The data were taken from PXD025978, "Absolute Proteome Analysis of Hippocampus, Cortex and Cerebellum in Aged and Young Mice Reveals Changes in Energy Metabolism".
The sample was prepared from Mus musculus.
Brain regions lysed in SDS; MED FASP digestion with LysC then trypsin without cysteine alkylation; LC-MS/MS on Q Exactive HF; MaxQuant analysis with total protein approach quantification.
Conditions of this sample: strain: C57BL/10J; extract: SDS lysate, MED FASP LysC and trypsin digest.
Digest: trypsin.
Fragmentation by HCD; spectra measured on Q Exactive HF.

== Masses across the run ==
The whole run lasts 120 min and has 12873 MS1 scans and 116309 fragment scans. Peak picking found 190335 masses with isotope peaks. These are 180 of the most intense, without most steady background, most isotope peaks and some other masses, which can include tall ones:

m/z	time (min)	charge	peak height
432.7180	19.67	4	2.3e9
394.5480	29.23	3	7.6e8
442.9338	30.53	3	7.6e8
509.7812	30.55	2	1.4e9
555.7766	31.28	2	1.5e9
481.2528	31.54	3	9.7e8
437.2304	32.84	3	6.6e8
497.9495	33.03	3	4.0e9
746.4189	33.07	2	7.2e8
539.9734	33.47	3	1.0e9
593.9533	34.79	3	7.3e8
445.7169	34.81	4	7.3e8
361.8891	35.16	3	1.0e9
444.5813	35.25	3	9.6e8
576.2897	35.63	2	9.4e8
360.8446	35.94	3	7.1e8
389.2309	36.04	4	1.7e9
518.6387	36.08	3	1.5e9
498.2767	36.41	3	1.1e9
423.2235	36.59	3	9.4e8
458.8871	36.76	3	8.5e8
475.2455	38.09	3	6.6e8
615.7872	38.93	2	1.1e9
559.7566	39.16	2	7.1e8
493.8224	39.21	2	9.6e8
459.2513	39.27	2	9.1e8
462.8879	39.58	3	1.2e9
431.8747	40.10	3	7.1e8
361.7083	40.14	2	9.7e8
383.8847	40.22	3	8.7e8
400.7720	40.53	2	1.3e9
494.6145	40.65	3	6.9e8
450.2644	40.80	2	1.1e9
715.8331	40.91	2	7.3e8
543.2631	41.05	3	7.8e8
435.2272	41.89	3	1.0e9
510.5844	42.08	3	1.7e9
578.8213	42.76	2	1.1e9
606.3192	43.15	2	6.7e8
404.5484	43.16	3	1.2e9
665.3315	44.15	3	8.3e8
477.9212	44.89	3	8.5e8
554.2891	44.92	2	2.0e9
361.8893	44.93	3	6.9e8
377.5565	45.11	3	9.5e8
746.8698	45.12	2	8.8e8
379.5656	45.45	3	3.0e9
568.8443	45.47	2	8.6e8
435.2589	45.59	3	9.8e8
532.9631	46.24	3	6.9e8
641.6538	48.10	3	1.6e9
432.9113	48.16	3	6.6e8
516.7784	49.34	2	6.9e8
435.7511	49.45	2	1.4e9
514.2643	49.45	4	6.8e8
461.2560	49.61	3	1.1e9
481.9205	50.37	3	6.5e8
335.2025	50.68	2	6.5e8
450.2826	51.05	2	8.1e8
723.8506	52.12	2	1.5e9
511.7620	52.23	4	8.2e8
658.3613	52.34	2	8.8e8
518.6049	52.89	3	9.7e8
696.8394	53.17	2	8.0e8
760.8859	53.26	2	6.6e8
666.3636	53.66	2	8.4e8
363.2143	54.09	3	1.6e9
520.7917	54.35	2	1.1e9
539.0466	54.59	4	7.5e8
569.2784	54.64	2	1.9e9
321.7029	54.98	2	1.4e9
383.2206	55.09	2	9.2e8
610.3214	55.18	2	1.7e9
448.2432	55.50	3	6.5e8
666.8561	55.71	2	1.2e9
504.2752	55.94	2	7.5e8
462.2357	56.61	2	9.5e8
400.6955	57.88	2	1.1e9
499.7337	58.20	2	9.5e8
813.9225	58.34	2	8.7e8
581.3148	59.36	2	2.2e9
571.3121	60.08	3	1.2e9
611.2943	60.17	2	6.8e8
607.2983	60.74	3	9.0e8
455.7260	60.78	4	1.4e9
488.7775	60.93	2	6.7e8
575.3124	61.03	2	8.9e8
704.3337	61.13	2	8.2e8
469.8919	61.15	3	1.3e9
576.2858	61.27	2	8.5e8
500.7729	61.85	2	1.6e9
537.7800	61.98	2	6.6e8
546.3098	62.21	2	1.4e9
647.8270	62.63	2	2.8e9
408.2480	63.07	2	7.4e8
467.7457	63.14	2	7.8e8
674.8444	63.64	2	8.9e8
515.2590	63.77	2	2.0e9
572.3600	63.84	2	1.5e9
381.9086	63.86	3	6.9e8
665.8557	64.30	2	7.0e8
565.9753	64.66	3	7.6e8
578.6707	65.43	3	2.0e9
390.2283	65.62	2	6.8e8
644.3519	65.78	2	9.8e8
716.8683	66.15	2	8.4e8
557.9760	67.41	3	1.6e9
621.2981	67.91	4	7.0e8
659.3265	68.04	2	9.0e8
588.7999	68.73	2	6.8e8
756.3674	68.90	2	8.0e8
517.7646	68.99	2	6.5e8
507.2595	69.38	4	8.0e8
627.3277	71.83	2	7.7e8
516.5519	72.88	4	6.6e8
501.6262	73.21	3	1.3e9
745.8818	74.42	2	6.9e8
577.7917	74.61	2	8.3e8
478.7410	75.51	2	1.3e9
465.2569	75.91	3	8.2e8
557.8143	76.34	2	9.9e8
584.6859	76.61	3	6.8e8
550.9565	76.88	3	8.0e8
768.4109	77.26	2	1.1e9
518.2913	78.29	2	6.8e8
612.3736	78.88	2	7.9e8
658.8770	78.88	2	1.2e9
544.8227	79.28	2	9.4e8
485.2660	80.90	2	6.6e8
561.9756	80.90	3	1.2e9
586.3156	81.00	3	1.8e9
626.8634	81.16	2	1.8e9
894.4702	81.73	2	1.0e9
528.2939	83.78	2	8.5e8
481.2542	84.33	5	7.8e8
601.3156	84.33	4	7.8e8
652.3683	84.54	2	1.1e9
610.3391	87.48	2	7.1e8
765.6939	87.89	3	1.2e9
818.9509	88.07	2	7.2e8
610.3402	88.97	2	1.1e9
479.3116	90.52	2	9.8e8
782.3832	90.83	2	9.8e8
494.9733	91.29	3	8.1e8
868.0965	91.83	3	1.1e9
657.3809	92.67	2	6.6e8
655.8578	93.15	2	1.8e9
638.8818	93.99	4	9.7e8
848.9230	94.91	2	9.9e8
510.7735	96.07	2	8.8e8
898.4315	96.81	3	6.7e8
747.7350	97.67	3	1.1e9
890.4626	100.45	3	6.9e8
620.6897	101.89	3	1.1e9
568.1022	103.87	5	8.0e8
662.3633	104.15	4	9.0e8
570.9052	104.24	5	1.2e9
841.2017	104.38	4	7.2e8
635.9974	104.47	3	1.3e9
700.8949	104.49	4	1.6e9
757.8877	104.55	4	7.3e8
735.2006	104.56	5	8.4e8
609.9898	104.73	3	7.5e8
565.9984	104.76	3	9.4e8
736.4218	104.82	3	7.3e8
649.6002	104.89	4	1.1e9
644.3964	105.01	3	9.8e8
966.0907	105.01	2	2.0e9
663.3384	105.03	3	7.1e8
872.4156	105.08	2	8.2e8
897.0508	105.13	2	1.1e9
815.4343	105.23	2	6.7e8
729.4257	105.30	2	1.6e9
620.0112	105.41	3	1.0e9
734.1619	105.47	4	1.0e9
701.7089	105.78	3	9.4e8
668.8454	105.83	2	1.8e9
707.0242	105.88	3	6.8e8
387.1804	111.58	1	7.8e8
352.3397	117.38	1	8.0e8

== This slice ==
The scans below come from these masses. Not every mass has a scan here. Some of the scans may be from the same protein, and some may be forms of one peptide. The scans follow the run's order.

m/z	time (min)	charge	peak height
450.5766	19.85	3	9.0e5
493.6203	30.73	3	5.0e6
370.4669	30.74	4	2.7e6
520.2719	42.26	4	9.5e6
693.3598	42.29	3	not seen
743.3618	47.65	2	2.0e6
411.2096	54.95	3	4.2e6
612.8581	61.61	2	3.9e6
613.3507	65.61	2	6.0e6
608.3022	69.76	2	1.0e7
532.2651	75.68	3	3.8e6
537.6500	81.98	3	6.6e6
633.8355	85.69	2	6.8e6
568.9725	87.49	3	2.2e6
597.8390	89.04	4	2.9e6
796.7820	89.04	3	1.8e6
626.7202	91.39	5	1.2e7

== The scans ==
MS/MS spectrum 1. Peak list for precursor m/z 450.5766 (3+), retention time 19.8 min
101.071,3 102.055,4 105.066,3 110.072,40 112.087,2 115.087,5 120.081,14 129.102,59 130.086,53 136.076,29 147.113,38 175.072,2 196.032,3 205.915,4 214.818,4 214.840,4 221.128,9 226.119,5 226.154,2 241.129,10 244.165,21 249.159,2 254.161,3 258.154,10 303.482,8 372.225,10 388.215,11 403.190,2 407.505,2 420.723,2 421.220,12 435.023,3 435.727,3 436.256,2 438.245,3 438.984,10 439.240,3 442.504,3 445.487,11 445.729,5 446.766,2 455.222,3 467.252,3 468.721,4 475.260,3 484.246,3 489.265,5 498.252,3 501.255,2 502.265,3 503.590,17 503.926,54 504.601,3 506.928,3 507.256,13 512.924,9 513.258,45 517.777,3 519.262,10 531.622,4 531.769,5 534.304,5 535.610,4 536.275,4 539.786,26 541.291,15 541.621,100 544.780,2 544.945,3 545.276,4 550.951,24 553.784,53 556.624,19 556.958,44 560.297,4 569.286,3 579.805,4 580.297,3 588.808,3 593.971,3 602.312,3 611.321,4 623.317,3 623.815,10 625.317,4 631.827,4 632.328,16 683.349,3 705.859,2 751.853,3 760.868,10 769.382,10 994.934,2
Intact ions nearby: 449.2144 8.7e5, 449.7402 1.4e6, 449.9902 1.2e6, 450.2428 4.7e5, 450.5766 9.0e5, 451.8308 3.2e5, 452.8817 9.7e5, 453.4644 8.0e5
Identified fragments:
* 147.113 = y1
* 244.165 = y2
* 258.154 = b2
* 388.215 = b6^2
* 489.265 = b8^2
* 553.784 = b9^2
* 602.312 = b10^2
* 129.102 = y1-H2O
* 130.086 = y1-NH3
* 226.154 = y2-H2O
* 241.129 = b2-NH3
* 544.780 = b9-H2O^2
* 545.276 = b9-NH3^2
* 102.055 = immonium E
* 112.087 = immonium R-NH3
* 120.081 = immonium F
Peptide call: TRVFRDTTEPK (95%)

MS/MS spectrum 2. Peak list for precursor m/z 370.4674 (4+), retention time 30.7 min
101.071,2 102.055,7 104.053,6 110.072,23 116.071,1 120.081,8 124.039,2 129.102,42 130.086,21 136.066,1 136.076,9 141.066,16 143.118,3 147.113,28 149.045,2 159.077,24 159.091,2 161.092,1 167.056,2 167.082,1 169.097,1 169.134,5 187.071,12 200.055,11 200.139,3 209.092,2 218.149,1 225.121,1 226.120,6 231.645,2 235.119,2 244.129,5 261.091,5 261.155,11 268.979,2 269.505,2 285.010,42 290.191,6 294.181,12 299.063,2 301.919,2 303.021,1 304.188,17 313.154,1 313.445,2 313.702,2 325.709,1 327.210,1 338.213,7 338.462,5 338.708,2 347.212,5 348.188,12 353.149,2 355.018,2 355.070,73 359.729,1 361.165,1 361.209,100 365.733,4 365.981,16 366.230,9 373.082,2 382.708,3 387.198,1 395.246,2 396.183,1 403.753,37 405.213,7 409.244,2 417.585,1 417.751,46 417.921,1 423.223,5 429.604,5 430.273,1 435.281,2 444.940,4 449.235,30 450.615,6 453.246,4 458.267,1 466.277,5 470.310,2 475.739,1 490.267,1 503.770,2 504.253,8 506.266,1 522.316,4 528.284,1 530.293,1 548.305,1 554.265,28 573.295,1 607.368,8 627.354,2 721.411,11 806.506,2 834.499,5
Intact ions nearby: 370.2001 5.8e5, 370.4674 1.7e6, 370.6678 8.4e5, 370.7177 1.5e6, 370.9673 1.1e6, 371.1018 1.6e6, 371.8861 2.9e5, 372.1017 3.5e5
Identified fragments:
* 147.113 = y1
* 261.155 = y2
* 348.188 = y3
* 449.235 = y4
* 225.121 = y4^2
* 548.305 = y5
* 470.310 = b4
* 607.368 = b5
* 304.188 = b5^2
* 721.411 = b6
* 361.209 = b6^2
* 834.499 = b7
* 417.751 = b7^2
* 466.277 = b8^2
* 129.102 = y1-H2O
* 130.086 = y1-NH3
* 244.129 = y2-NH3
* 530.293 = y5-H2O
* 806.506 = a7
* 110.072 = immonium H
Peptide call: LRTVHNIPVTSNK (99%)

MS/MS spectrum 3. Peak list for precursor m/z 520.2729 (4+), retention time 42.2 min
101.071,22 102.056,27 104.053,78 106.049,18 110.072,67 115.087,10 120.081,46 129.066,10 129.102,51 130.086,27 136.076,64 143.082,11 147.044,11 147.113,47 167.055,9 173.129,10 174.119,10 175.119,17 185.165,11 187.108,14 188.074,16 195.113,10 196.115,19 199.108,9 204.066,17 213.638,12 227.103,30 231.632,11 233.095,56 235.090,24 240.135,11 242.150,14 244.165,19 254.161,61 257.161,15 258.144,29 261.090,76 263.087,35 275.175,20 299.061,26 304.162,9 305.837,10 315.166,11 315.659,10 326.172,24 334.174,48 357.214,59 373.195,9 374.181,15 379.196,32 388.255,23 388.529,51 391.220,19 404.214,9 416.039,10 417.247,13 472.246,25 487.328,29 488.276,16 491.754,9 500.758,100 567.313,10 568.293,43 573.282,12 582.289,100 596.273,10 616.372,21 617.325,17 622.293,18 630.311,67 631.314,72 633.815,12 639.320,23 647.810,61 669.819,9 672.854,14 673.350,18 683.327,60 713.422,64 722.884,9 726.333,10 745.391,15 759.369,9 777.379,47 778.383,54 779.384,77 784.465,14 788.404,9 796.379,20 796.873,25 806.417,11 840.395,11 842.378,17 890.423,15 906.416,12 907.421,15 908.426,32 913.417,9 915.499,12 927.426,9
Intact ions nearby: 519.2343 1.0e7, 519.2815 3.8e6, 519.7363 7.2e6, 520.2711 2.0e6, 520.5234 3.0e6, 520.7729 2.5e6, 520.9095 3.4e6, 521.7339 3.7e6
Identified fragments:
* 147.113 = y1
* 275.175 = y2
* 388.255 = y3
* 487.328 = y4
* 244.165 = y4^2
* 616.372 = y5
* 713.422 = y6
* 357.214 = y6^2
* 784.465 = y7
* 915.499 = y8
* 568.293 = y10^2
* 254.161 = b2
* 391.220 = b3
* 196.115 = b3^2
* 231.632 = b4^2
* 472.246 = b9^2
* 315.166 = b9^3
* 500.758 = b10^2
* 334.174 = b10^3
* 582.289 = b11^2
* 388.529 = b11^3
* 647.810 = b12^2
* 683.327 = b13^2
* 796.379 = b15^2
* 129.102 = y1-H2O
* 130.086 = y1-NH3
* 257.161 = y2-H2O
* 258.144 = y2-NH3
* 187.108 = b3-H2O^2
* 491.754 = b10-H2O^2
* 573.282 = b11-H2O^2
* 199.108 = PE-CO internal
* 227.103 = PE internal
* 242.150 = LQ internal
* 326.172 = PEV internal
* 567.313 = PEVLQ internal
* 101.071 = immonium Q
* 102.056 = immonium E
* 104.053 = immonium M
* 110.072 = immonium H
* 136.076 = immonium Y
Peptide call: RPHASVGTHGYMAPEVLQK (99%)

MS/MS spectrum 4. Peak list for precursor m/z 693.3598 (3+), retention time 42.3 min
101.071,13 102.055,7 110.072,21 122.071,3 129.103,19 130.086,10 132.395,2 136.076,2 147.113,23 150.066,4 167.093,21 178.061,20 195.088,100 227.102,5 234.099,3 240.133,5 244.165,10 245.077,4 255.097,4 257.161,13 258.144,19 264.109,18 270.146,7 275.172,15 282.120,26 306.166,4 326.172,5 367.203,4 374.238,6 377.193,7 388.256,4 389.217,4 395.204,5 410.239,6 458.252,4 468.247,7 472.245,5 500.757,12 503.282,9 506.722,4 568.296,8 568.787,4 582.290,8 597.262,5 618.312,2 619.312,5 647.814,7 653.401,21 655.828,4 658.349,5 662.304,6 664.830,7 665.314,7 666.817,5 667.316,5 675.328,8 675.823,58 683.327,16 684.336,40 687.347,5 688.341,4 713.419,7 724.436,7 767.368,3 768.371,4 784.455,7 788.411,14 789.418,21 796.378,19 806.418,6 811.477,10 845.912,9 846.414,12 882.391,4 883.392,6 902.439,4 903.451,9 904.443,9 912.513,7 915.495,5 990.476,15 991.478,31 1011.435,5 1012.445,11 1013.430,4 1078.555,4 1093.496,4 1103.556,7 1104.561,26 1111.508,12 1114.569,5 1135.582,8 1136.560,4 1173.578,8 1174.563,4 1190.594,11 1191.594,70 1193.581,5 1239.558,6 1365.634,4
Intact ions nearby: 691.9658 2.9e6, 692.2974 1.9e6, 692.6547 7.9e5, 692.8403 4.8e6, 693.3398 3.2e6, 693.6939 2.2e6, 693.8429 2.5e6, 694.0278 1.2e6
Same neutral mass as scan 3, in a different charge state and at about the same time. Shared peaks include scan 3's y1, y2, y3, y4^2, y6, y7, y8 and y10^2.
Identified fragments:
* 147.113 = y1
* 275.172 = y2
* 388.256 = y3
* 244.165 = y4^2
* 713.419 = y6
* 784.455 = y7
* 915.495 = y8
* 458.252 = y8^2
* 1078.555 = y9
* 1135.582 = y10
* 568.296 = y10^2
* 687.347 = y12^2
* 806.418 = b8
* 472.245 = b9^2
* 500.757 = b10^2
* 582.290 = b11^2
* 647.814 = b12^2
* 1365.634 = b13
* 683.327 = b13^2
* 796.378 = b15^2
* 845.912 = b16^2
* 902.439 = b17^2
* 129.103 = y1-H2O
* 130.086 = y1-NH3
* 257.161 = y2-H2O
* 258.144 = y2-NH3
* 904.443 = y17-NH3^2
* 688.341 = b7-NH3
* 788.411 = b8-H2O
* 395.204 = b8-NH3^2
* 326.172 = PEV internal
* 101.071 = immonium Q
* 102.055 = immonium E
* 110.072 = immonium H
* 136.076 = immonium Y
* 846.414 = b16^2 iso1
Peptide call: RPHASVGTHGYMAPEVLQK (99%)
Another precursor seems to contribute: GHSLSDGLDEVQK (2+), giving b2 195.088, b3 282.120, y3 374.238, y4 503.282, b6 597.262, y5 618.312, b8 767.368, b9 882.391, y9 990.476, b10 1011.435, y10 1103.556, y11 1190.594

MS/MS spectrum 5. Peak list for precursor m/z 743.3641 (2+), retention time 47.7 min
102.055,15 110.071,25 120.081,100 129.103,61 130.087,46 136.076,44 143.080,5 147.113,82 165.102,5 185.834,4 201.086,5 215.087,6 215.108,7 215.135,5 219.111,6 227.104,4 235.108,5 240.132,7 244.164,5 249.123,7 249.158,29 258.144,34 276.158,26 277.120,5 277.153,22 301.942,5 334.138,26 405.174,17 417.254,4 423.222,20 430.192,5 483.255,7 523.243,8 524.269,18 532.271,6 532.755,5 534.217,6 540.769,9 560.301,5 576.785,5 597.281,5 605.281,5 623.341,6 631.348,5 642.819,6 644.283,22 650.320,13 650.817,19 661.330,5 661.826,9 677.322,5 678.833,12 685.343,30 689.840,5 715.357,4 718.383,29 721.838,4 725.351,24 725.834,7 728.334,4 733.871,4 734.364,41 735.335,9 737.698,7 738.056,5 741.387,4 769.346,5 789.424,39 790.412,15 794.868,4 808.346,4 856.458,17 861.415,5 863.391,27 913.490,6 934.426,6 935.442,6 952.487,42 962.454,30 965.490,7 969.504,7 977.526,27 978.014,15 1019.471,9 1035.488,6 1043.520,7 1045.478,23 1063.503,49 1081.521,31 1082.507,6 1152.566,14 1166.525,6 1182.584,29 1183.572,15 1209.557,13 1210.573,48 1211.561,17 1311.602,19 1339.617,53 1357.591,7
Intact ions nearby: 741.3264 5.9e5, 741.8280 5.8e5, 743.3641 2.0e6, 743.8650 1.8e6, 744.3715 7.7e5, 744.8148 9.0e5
Identified fragments:
* 147.113 = y1
* 276.158 = y2
* 423.222 = y3
* 524.269 = y4
* 623.341 = y5
* 965.490 = y8
* 483.255 = y8^2
* 540.769 = y9^2
* 1209.557 = y10
* 605.281 = y10^2
* 661.826 = y11^2
* 277.153 = b2
* 677.322 = b5
* 863.391 = b7
* 962.454 = b8
* 1063.503 = b9
* 1210.573 = b10
* 1339.617 = b11
* 129.103 = y1-H2O
* 130.087 = y1-NH3
* 258.144 = y2-H2O
* 1045.478 = b9-H2O
* 523.243 = b9-H2O^2
* 597.281 = b10-NH3^2
* 249.158 = a2
* 734.364 = prec-H2O^2
* 249.123 = TF internal
* 102.055 = immonium E
* 120.081 = immonium F
* 136.076 = immonium Y
Peptide call: YLEDRGEVTFEK (99%)

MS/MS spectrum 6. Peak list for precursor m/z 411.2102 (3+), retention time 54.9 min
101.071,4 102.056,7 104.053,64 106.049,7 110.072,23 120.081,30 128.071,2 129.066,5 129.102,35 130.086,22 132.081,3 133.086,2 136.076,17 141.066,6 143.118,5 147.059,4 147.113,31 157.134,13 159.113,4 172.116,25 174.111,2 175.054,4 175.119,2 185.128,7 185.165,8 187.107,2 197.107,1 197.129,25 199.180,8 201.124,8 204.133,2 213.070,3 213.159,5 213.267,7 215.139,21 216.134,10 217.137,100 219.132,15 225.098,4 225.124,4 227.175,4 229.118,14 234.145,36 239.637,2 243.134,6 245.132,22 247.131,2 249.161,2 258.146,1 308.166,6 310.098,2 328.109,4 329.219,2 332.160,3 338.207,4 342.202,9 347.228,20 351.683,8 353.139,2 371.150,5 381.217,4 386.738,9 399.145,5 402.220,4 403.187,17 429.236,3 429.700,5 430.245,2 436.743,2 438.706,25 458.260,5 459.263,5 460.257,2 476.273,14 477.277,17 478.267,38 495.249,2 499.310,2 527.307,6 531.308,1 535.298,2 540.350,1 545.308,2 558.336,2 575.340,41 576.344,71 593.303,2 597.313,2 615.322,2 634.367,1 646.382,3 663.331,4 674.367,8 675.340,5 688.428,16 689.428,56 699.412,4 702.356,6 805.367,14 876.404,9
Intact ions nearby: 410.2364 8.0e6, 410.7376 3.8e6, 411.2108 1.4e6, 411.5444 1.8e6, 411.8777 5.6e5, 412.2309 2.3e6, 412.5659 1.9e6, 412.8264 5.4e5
Identified fragments:
* 147.113 = y1
* 234.145 = y2
* 381.217 = y3
* 478.267 = y4
* 239.637 = y4^2
* 615.322 = y5
* 308.166 = y5^2
* 702.356 = y6
* 351.683 = y6^2
* 805.367 = y7
* 403.187 = y7^2
* 876.404 = y8
* 438.706 = y8^2
* 495.249 = y9^2
* 243.134 = b2
* 129.102 = y1-H2O
* 130.086 = y1-NH3
* 216.134 = y2-H2O
* 460.257 = y4-H2O
* 597.313 = y5-H2O
* 429.700 = y8-H2O^2
* 225.124 = b2-H2O
* 338.207 = b3-H2O
* 102.056 = a1
* 215.139 = a2
* 310.098 = CSH-H2O internal
* 328.109 = CSH internal
* 332.160 = PFS internal
* 399.145 = ACSH internal
* 110.072 = immonium H
* 120.081 = immonium F
Peptide call: ELLACSHPFSK (99%)

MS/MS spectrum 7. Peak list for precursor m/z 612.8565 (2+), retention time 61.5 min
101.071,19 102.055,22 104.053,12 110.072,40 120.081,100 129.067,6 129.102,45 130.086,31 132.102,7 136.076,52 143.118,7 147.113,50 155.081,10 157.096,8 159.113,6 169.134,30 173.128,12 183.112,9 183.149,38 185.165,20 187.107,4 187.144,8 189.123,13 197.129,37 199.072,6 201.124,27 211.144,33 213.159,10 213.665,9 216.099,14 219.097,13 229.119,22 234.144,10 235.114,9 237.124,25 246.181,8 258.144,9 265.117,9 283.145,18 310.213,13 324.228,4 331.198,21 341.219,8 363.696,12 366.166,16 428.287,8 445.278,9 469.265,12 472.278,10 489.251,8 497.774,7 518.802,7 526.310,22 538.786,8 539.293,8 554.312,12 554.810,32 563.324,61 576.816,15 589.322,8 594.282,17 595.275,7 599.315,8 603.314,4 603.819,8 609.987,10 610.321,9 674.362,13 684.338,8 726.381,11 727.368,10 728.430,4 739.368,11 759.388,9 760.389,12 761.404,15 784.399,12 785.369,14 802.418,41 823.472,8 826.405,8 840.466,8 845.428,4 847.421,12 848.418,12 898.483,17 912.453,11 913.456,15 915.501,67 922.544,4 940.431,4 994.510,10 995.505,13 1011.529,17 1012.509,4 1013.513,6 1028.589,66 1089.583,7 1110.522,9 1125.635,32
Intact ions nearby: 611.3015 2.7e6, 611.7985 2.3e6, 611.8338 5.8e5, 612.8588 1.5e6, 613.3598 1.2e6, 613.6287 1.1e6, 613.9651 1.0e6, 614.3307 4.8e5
Identified fragments:
* 132.102 = y1
* 189.123 = y2
* 674.362 = y7
* 802.418 = y8
* 915.501 = y9
* 1028.589 = y10
* 1125.635 = y11
* 563.324 = y11^2
* 197.129 = b2
* 310.213 = b3
* 922.544 = b9
* 518.802 = b10^2
* 784.399 = y8-H2O
* 898.483 = y9-NH3
* 554.312 = y11-H2O^2
* 554.810 = y11-NH3^2
* 169.134 = a2
* 216.099 = GSA internal
* 324.228 = PLI internal
* 101.071 = immonium Q
Peptide call: VPLIQRGSANGL (99%)

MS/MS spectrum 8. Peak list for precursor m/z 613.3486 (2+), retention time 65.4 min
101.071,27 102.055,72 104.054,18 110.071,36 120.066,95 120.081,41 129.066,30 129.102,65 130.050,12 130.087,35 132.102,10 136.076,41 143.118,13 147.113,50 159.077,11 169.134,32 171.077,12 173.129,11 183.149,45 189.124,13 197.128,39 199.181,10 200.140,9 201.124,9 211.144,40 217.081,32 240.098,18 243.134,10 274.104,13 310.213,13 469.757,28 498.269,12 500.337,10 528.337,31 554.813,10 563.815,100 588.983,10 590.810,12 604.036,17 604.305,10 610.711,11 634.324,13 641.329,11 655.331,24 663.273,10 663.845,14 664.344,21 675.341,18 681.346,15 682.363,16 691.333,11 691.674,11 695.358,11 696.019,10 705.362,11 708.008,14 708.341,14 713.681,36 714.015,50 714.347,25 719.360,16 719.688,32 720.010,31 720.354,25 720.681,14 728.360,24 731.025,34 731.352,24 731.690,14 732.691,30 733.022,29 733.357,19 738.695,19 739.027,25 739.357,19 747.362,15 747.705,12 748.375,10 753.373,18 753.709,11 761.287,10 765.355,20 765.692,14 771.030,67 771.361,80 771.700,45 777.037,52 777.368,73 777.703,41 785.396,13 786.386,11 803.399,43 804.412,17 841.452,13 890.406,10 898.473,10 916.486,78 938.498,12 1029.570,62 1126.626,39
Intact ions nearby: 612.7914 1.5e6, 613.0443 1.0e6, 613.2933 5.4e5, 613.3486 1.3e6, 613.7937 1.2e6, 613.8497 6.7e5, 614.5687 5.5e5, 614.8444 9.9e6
Relative to scan 7, this peptide measures about 0.98 Da heavier. The peaks in common include scan 7's b2, b3, y1 and y2. Shifted by that mass: that scan's y7 to 675.341, y8 to 803.399, y9 to 916.486, y10 to 1029.570, y11 to 1126.626.
Identified fragments:
* 132.102 = y1
* 189.124 = y2
* 675.341 = y7
* 803.399 = y8
* 916.486 = y9
* 1029.570 = y10
* 1126.626 = y11
* 563.815 = y11^2
* 197.128 = b2
* 310.213 = b3
* 785.396 = y8-H2O
* 898.473 = y9-H2O
* 554.813 = y11-H2O^2
* 169.134 = a2
* 101.071 = immonium Q
Peptide call: VPLIQRGSAN[Deamidated]GL (95%)

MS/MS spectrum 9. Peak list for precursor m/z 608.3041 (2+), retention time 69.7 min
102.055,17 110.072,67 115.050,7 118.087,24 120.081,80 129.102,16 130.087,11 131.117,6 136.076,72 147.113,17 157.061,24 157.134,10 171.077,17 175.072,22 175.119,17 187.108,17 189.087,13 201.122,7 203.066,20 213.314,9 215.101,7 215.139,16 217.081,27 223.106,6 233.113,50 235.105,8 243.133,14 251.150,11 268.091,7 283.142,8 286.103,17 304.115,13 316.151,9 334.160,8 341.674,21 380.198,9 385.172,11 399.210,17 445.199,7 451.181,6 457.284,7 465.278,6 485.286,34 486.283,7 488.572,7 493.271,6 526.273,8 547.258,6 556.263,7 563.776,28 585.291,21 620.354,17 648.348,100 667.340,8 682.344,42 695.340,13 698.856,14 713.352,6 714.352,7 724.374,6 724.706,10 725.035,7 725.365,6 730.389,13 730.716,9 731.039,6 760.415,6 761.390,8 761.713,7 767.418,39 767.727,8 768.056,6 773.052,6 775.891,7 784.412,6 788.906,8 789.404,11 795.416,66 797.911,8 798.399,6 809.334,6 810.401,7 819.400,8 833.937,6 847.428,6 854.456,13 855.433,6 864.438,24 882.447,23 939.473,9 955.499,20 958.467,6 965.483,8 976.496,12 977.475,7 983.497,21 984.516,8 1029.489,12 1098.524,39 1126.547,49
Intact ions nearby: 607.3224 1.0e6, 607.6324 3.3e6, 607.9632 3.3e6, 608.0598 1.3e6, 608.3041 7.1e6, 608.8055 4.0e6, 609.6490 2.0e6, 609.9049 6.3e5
Identified fragments:
* 118.087 = y1
* 233.113 = y2
* 334.160 = y3
* 485.286 = b4
* 648.348 = b5
* 795.416 = b6
* 882.447 = b7
* 983.497 = b8
* 1098.524 = b9
* 215.101 = y2-H2O
* 316.151 = y3-H2O
* 864.438 = b7-H2O
* 965.483 = b8-H2O
* 620.354 = a5
* 767.418 = a6
* 854.456 = a7
* 955.499 = a8
* 286.103 = STD-H2O internal
* 304.115 = STD internal
* 451.181 = FSTD internal
* 120.081 = immonium F
* 136.076 = immonium Y
Peptide call: RNTLYFSTDV (99%)

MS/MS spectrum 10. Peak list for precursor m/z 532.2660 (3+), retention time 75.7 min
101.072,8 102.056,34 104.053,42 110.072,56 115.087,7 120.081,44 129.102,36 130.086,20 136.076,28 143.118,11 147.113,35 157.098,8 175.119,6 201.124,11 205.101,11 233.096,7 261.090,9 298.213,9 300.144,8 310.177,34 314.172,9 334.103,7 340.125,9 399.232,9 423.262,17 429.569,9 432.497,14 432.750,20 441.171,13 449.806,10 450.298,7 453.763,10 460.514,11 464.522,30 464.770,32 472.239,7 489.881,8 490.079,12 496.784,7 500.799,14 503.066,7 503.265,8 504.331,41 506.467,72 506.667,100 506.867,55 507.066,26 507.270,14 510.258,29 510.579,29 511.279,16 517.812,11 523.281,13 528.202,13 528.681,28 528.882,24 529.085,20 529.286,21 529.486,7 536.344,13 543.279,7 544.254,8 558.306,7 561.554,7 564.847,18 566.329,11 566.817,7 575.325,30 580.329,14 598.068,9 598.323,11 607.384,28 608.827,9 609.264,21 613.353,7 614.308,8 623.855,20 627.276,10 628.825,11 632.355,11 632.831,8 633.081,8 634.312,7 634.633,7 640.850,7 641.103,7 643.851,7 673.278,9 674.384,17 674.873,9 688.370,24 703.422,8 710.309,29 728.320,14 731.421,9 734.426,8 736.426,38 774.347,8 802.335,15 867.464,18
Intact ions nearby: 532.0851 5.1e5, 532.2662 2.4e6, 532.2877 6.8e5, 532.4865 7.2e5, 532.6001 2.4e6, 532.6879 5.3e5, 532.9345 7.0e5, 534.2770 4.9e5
Identified fragments:
* 147.113 = y1
* 310.177 = y2
* 423.262 = y3
* 536.344 = y4
* 607.384 = y5
* 736.426 = y6
* 867.464 = y7
* 340.125 = b3
* 441.171 = b4
* 528.202 = b5
* 627.276 = b6
* 728.320 = b7
* 129.102 = y1-H2O
* 130.086 = y1-NH3
* 609.264 = b6-H2O
* 710.309 = b7-H2O
* 634.312 = b12-H2O^2
* 298.213 = ALL internal
* 314.172 = EAL internal
* 102.056 = immonium E
* 104.053 = immonium M
* 110.072 = immonium H
* 136.076 = immonium Y
Peptide call: DSHTSVTMEALLYK (99%)

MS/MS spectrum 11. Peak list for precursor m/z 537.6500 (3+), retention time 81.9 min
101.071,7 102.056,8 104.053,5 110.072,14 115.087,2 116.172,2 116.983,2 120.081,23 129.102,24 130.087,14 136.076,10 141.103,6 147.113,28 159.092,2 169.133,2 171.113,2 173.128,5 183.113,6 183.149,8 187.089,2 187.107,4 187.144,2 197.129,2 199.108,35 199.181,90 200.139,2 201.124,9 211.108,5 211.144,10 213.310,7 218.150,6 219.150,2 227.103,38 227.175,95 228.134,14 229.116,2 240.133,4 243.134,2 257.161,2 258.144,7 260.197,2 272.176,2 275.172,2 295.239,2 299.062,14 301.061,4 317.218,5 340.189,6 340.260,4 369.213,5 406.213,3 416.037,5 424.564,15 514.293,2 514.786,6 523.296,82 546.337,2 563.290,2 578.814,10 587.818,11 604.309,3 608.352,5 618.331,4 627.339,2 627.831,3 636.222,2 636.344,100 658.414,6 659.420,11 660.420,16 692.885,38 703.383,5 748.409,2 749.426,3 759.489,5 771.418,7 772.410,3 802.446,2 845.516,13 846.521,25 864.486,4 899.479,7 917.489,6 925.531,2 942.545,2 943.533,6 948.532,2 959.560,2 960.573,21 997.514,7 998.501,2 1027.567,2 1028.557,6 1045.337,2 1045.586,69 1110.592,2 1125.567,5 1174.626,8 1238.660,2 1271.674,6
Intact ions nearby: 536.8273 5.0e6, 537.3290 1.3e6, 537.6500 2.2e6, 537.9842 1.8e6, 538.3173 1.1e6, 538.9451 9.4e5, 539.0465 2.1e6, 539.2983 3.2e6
Identified fragments:
* 147.113 = y1
* 275.172 = y2
* 406.213 = y3
* 748.409 = y6
* 948.532 = y8
* 1045.586 = y9
* 523.296 = y9^2
* 1174.626 = y10
* 587.818 = y10^2
* 1271.674 = y11
* 636.344 = y11^2
* 424.564 = y11^3
* 692.885 = y12^2
* 749.426 = y13^2
* 227.175 = b2
* 340.260 = b3
* 129.102 = y1-H2O
* 130.087 = y1-NH3
* 257.161 = y2-H2O
* 258.144 = y2-NH3
* 1027.567 = y9-H2O
* 1028.557 = y9-NH3
* 514.293 = y9-H2O^2
* 514.786 = y9-NH3^2
* 578.814 = y10-H2O^2
* 627.339 = y11-H2O^2
* 627.831 = y11-NH3^2
* 845.516 = b8-H2O
* 199.181 = a2
* 173.128 = SI-CO internal
* 183.113 = SI-H2O internal
* 183.149 = LP-CO internal
* 187.107 = SV internal
* 199.108 = PE-CO internal
* 201.124 = SI internal
* 211.144 = LP internal
* 227.103 = PE internal
* 340.189 = LPE internal
* 101.071 = immonium Q
* 102.056 = immonium E
* 104.053 = immonium M
Peptide call: ILLPEPSIRSVMQK (99%)

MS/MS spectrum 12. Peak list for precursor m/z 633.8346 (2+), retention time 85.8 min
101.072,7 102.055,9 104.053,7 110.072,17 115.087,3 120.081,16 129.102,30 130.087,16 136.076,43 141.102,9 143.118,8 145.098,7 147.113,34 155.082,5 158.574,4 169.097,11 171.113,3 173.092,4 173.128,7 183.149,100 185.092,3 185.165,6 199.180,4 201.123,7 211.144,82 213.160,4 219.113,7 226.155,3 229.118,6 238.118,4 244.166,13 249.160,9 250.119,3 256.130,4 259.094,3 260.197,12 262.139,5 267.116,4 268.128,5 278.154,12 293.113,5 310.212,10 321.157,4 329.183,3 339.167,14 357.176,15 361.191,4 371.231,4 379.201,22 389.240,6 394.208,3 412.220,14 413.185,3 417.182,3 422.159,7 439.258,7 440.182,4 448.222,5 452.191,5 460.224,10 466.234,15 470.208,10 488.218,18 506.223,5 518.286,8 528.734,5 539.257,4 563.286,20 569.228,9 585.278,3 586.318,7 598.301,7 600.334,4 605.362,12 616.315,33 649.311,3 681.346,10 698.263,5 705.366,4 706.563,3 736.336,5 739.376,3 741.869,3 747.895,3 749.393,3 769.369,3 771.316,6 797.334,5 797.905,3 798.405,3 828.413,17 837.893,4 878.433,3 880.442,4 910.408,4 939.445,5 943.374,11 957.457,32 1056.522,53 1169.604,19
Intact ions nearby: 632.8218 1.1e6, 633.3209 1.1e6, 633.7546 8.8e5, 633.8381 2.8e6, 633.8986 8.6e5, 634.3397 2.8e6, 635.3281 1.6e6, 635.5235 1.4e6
Identified fragments:
* 147.113 = y1
* 260.197 = y2
* 389.240 = y3
* 518.286 = y4
* 681.346 = y5
* 828.413 = y6
* 957.457 = y7
* 1056.522 = y8
* 1169.604 = y9
* 211.144 = b2
* 310.212 = b3
* 439.258 = b4
* 586.318 = b5
* 749.393 = b6
* 878.433 = b7
* 129.102 = y1-H2O
* 130.087 = y1-NH3
* 371.231 = y3-H2O
* 939.445 = y7-H2O
* 183.149 = a2
* 185.165 = LV-CO internal
* 201.123 = VE-CO internal
* 213.160 = LV internal
* 229.118 = VE internal
* 259.094 = EE internal
* 293.113 = YE internal
* 422.159 = YEE internal
* 440.182 = EFY internal
* 569.228 = EFYE internal
* 102.055 = immonium E
* 120.081 = immonium F
* 136.076 = immonium Y
Peptide call: PLVEFYEEIK (99%)

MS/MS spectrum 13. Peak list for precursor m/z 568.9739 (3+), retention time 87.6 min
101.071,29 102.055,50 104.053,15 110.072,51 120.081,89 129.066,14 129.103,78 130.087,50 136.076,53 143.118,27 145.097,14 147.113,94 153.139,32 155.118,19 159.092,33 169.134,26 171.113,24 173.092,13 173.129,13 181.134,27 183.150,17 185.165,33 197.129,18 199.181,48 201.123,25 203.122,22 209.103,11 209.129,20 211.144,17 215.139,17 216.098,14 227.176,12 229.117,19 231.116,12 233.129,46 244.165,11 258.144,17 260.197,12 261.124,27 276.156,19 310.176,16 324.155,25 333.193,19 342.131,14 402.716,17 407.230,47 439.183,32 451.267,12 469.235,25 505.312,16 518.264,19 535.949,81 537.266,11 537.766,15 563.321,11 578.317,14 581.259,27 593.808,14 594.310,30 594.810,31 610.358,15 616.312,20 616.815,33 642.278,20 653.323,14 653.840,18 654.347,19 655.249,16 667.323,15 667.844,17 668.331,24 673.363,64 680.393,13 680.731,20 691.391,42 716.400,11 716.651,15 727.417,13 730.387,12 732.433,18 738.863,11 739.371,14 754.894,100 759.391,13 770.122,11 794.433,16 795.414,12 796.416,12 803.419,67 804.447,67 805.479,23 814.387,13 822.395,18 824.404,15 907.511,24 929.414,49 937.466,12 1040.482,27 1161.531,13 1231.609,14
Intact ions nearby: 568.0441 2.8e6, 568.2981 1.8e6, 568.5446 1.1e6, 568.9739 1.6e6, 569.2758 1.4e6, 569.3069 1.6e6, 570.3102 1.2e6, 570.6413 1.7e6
Identified fragments:
* 147.113 = y1
* 276.156 = y2
* 616.815 = y10^2
* 673.363 = y11^2
* 754.894 = y12^2
* 803.419 = y13^2
* 535.949 = y13^3
* 197.129 = b2
* 129.103 = y1-H2O
* 130.087 = y1-NH3
* 258.144 = y2-H2O
* 169.134 = a2
* 101.071 = immonium Q
* 102.055 = immonium E
* 136.076 = immonium Y
Peptide call: VPYIVRQCIEEVEK (90%)

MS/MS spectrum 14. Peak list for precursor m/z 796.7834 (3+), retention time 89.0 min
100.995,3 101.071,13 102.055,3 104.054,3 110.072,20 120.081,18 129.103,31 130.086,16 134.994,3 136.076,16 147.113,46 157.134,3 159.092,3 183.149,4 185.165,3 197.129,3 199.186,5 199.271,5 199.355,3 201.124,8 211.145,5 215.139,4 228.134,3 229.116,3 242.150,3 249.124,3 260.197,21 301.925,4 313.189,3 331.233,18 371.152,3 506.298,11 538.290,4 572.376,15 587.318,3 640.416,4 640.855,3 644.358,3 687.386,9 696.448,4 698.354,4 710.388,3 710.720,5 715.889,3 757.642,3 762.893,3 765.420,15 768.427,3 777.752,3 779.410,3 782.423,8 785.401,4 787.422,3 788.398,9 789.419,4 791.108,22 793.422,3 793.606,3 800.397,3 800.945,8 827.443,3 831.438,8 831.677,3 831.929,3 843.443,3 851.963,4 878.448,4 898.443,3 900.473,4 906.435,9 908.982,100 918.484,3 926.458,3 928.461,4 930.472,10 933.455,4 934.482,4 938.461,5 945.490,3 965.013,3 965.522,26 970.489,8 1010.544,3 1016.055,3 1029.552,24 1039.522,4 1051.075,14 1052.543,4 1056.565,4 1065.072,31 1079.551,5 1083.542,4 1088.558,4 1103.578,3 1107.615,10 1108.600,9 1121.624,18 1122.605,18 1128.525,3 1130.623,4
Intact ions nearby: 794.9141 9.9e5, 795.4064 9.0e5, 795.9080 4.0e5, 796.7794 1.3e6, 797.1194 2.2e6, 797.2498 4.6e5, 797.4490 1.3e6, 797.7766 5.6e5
Identified fragments:
* 147.113 = y1
* 260.197 = y2
* 331.233 = y3
* 572.376 = y5
* 587.318 = b10^2
* 687.386 = b12^2
* 715.889 = b13^2
* 765.420 = b14^2
* 800.945 = b15^2
* 908.982 = b17^2
* 965.522 = b18^2
* 1029.552 = b19^2
* 1065.072 = b20^2
* 1121.624 = b21^2
* 129.103 = y1-H2O
* 130.086 = y1-NH3
* 1107.615 = y21-H2O^2
* 900.473 = b17-NH3^2
* 1056.565 = b20-NH3^2
* 791.108 = prec-NH3^3
* 201.124 = IS internal
* 228.134 = GVA internal
* 229.116 = EV internal
* 242.150 = IQ internal
* 313.189 = IQA internal
* 101.071 = immonium Q
* 102.055 = immonium E
* 136.076 = immonium Y
Peptide call: RGIEEVGIYRISGVATDIQALK (90%)

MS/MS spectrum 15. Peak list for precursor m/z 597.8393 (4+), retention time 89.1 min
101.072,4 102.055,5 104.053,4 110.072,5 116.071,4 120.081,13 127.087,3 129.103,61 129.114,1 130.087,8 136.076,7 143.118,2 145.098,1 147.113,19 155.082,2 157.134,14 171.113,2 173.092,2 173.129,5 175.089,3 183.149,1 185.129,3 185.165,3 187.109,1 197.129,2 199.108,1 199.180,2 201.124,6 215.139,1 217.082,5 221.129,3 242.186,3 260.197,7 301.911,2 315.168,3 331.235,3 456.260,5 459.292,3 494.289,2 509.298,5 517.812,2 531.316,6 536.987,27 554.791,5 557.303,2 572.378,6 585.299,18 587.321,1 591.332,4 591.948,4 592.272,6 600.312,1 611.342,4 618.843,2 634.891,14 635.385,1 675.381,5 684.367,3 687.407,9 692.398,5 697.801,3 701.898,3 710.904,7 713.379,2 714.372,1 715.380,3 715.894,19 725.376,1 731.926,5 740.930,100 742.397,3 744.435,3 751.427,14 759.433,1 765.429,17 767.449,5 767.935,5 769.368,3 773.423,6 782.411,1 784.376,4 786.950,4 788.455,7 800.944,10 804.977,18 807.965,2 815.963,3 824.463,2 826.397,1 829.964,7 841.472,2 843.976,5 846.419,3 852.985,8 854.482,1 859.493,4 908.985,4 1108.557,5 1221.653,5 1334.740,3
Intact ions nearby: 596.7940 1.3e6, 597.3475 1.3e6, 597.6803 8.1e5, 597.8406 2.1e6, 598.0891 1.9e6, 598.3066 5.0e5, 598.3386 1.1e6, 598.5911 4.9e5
Same neutral mass as scan 14, at another charge and at about the same time. Recurring here: scan 14's b13^2, b14^2, b15^2, b17^2, y1, y2, y3 and y5.
Identified fragments:
* 147.113 = y1
* 260.197 = y2
* 331.235 = y3
* 459.292 = y4
* 572.378 = y5
* 687.407 = y6
* 788.455 = y7
* 859.493 = y8
* 767.935 = y14^2
* 852.985 = y16^2
* 456.260 = b4
* 585.299 = b5
* 684.367 = b6
* 854.482 = b8
* 587.321 = b10^2
* 715.894 = b13^2
* 765.429 = b14^2
* 800.944 = b15^2
* 908.985 = b17^2
* 129.103 = y1-H2O
* 130.087 = y1-NH3
* 242.186 = y2-H2O
* 841.472 = y8-H2O
* 759.433 = y14-NH3^2
* 815.963 = y15-NH3^2
* 843.976 = y16-H2O^2
* 129.114 = a1
* 557.303 = a5
* 315.168 = SGVA internal
* 101.072 = immonium Q
* 102.055 = immonium E
* 136.076 = immonium Y
Peptide call: RGIEEVGIYRISGVATDIQALK (99%)

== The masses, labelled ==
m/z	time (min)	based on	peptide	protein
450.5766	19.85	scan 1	TRVFRDTTEPK	Abr
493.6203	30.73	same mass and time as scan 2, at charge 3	LRTVHNIPVTSNK	Abr
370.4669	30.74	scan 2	LRTVHNIPVTSNK	Abr
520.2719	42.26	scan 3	RPHASVGTHGYMAPEVLQK	Grk2
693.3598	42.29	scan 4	RPHASVGTHGYMAPEVLQK	Grk2
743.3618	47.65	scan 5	YLEDRGEVTFEK	Grk2
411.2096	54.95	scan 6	ELLACSHPFSK	Grk2
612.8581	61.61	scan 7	VPLIQRGSANGL	Grk2
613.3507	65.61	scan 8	VPLIQRGSAN[Deamidated]GL	Grk2
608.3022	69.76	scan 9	RNTLYFSTDV	Abr
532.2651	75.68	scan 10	DSHTSVTMEALLYK	Abr
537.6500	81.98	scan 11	ILLPEPSIRSVMQK	Grk2
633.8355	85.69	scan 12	PLVEFYEEIK	Grk2
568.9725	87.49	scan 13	VPYIVRQCIEEVEK	Abr
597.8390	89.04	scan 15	RGIEEVGIYRISGVATDIQALK	Abr
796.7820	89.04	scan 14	RGIEEVGIYRISGVATDIQALK	Abr
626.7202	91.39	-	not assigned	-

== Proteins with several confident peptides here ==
- Scans 1, 2, 9, 10, 13, 14 and 15: 6 peptides of Active breakpoint cluster region-related protein (Abr, Q5SSL4). These scans cover residues 225-238, 482-494, 540-550, 660-695 and 850-859 of its 859 residues.
- Scans 3, 4, 5, 6, 7, 8, 11 and 12: 6 peptides of Beta-adrenergic receptor kinase 1 (Grk2, Q99MK8). These scans cover residues 32-57, 81-90, 116-126, 346-364 and 678-689 of its 689 residues.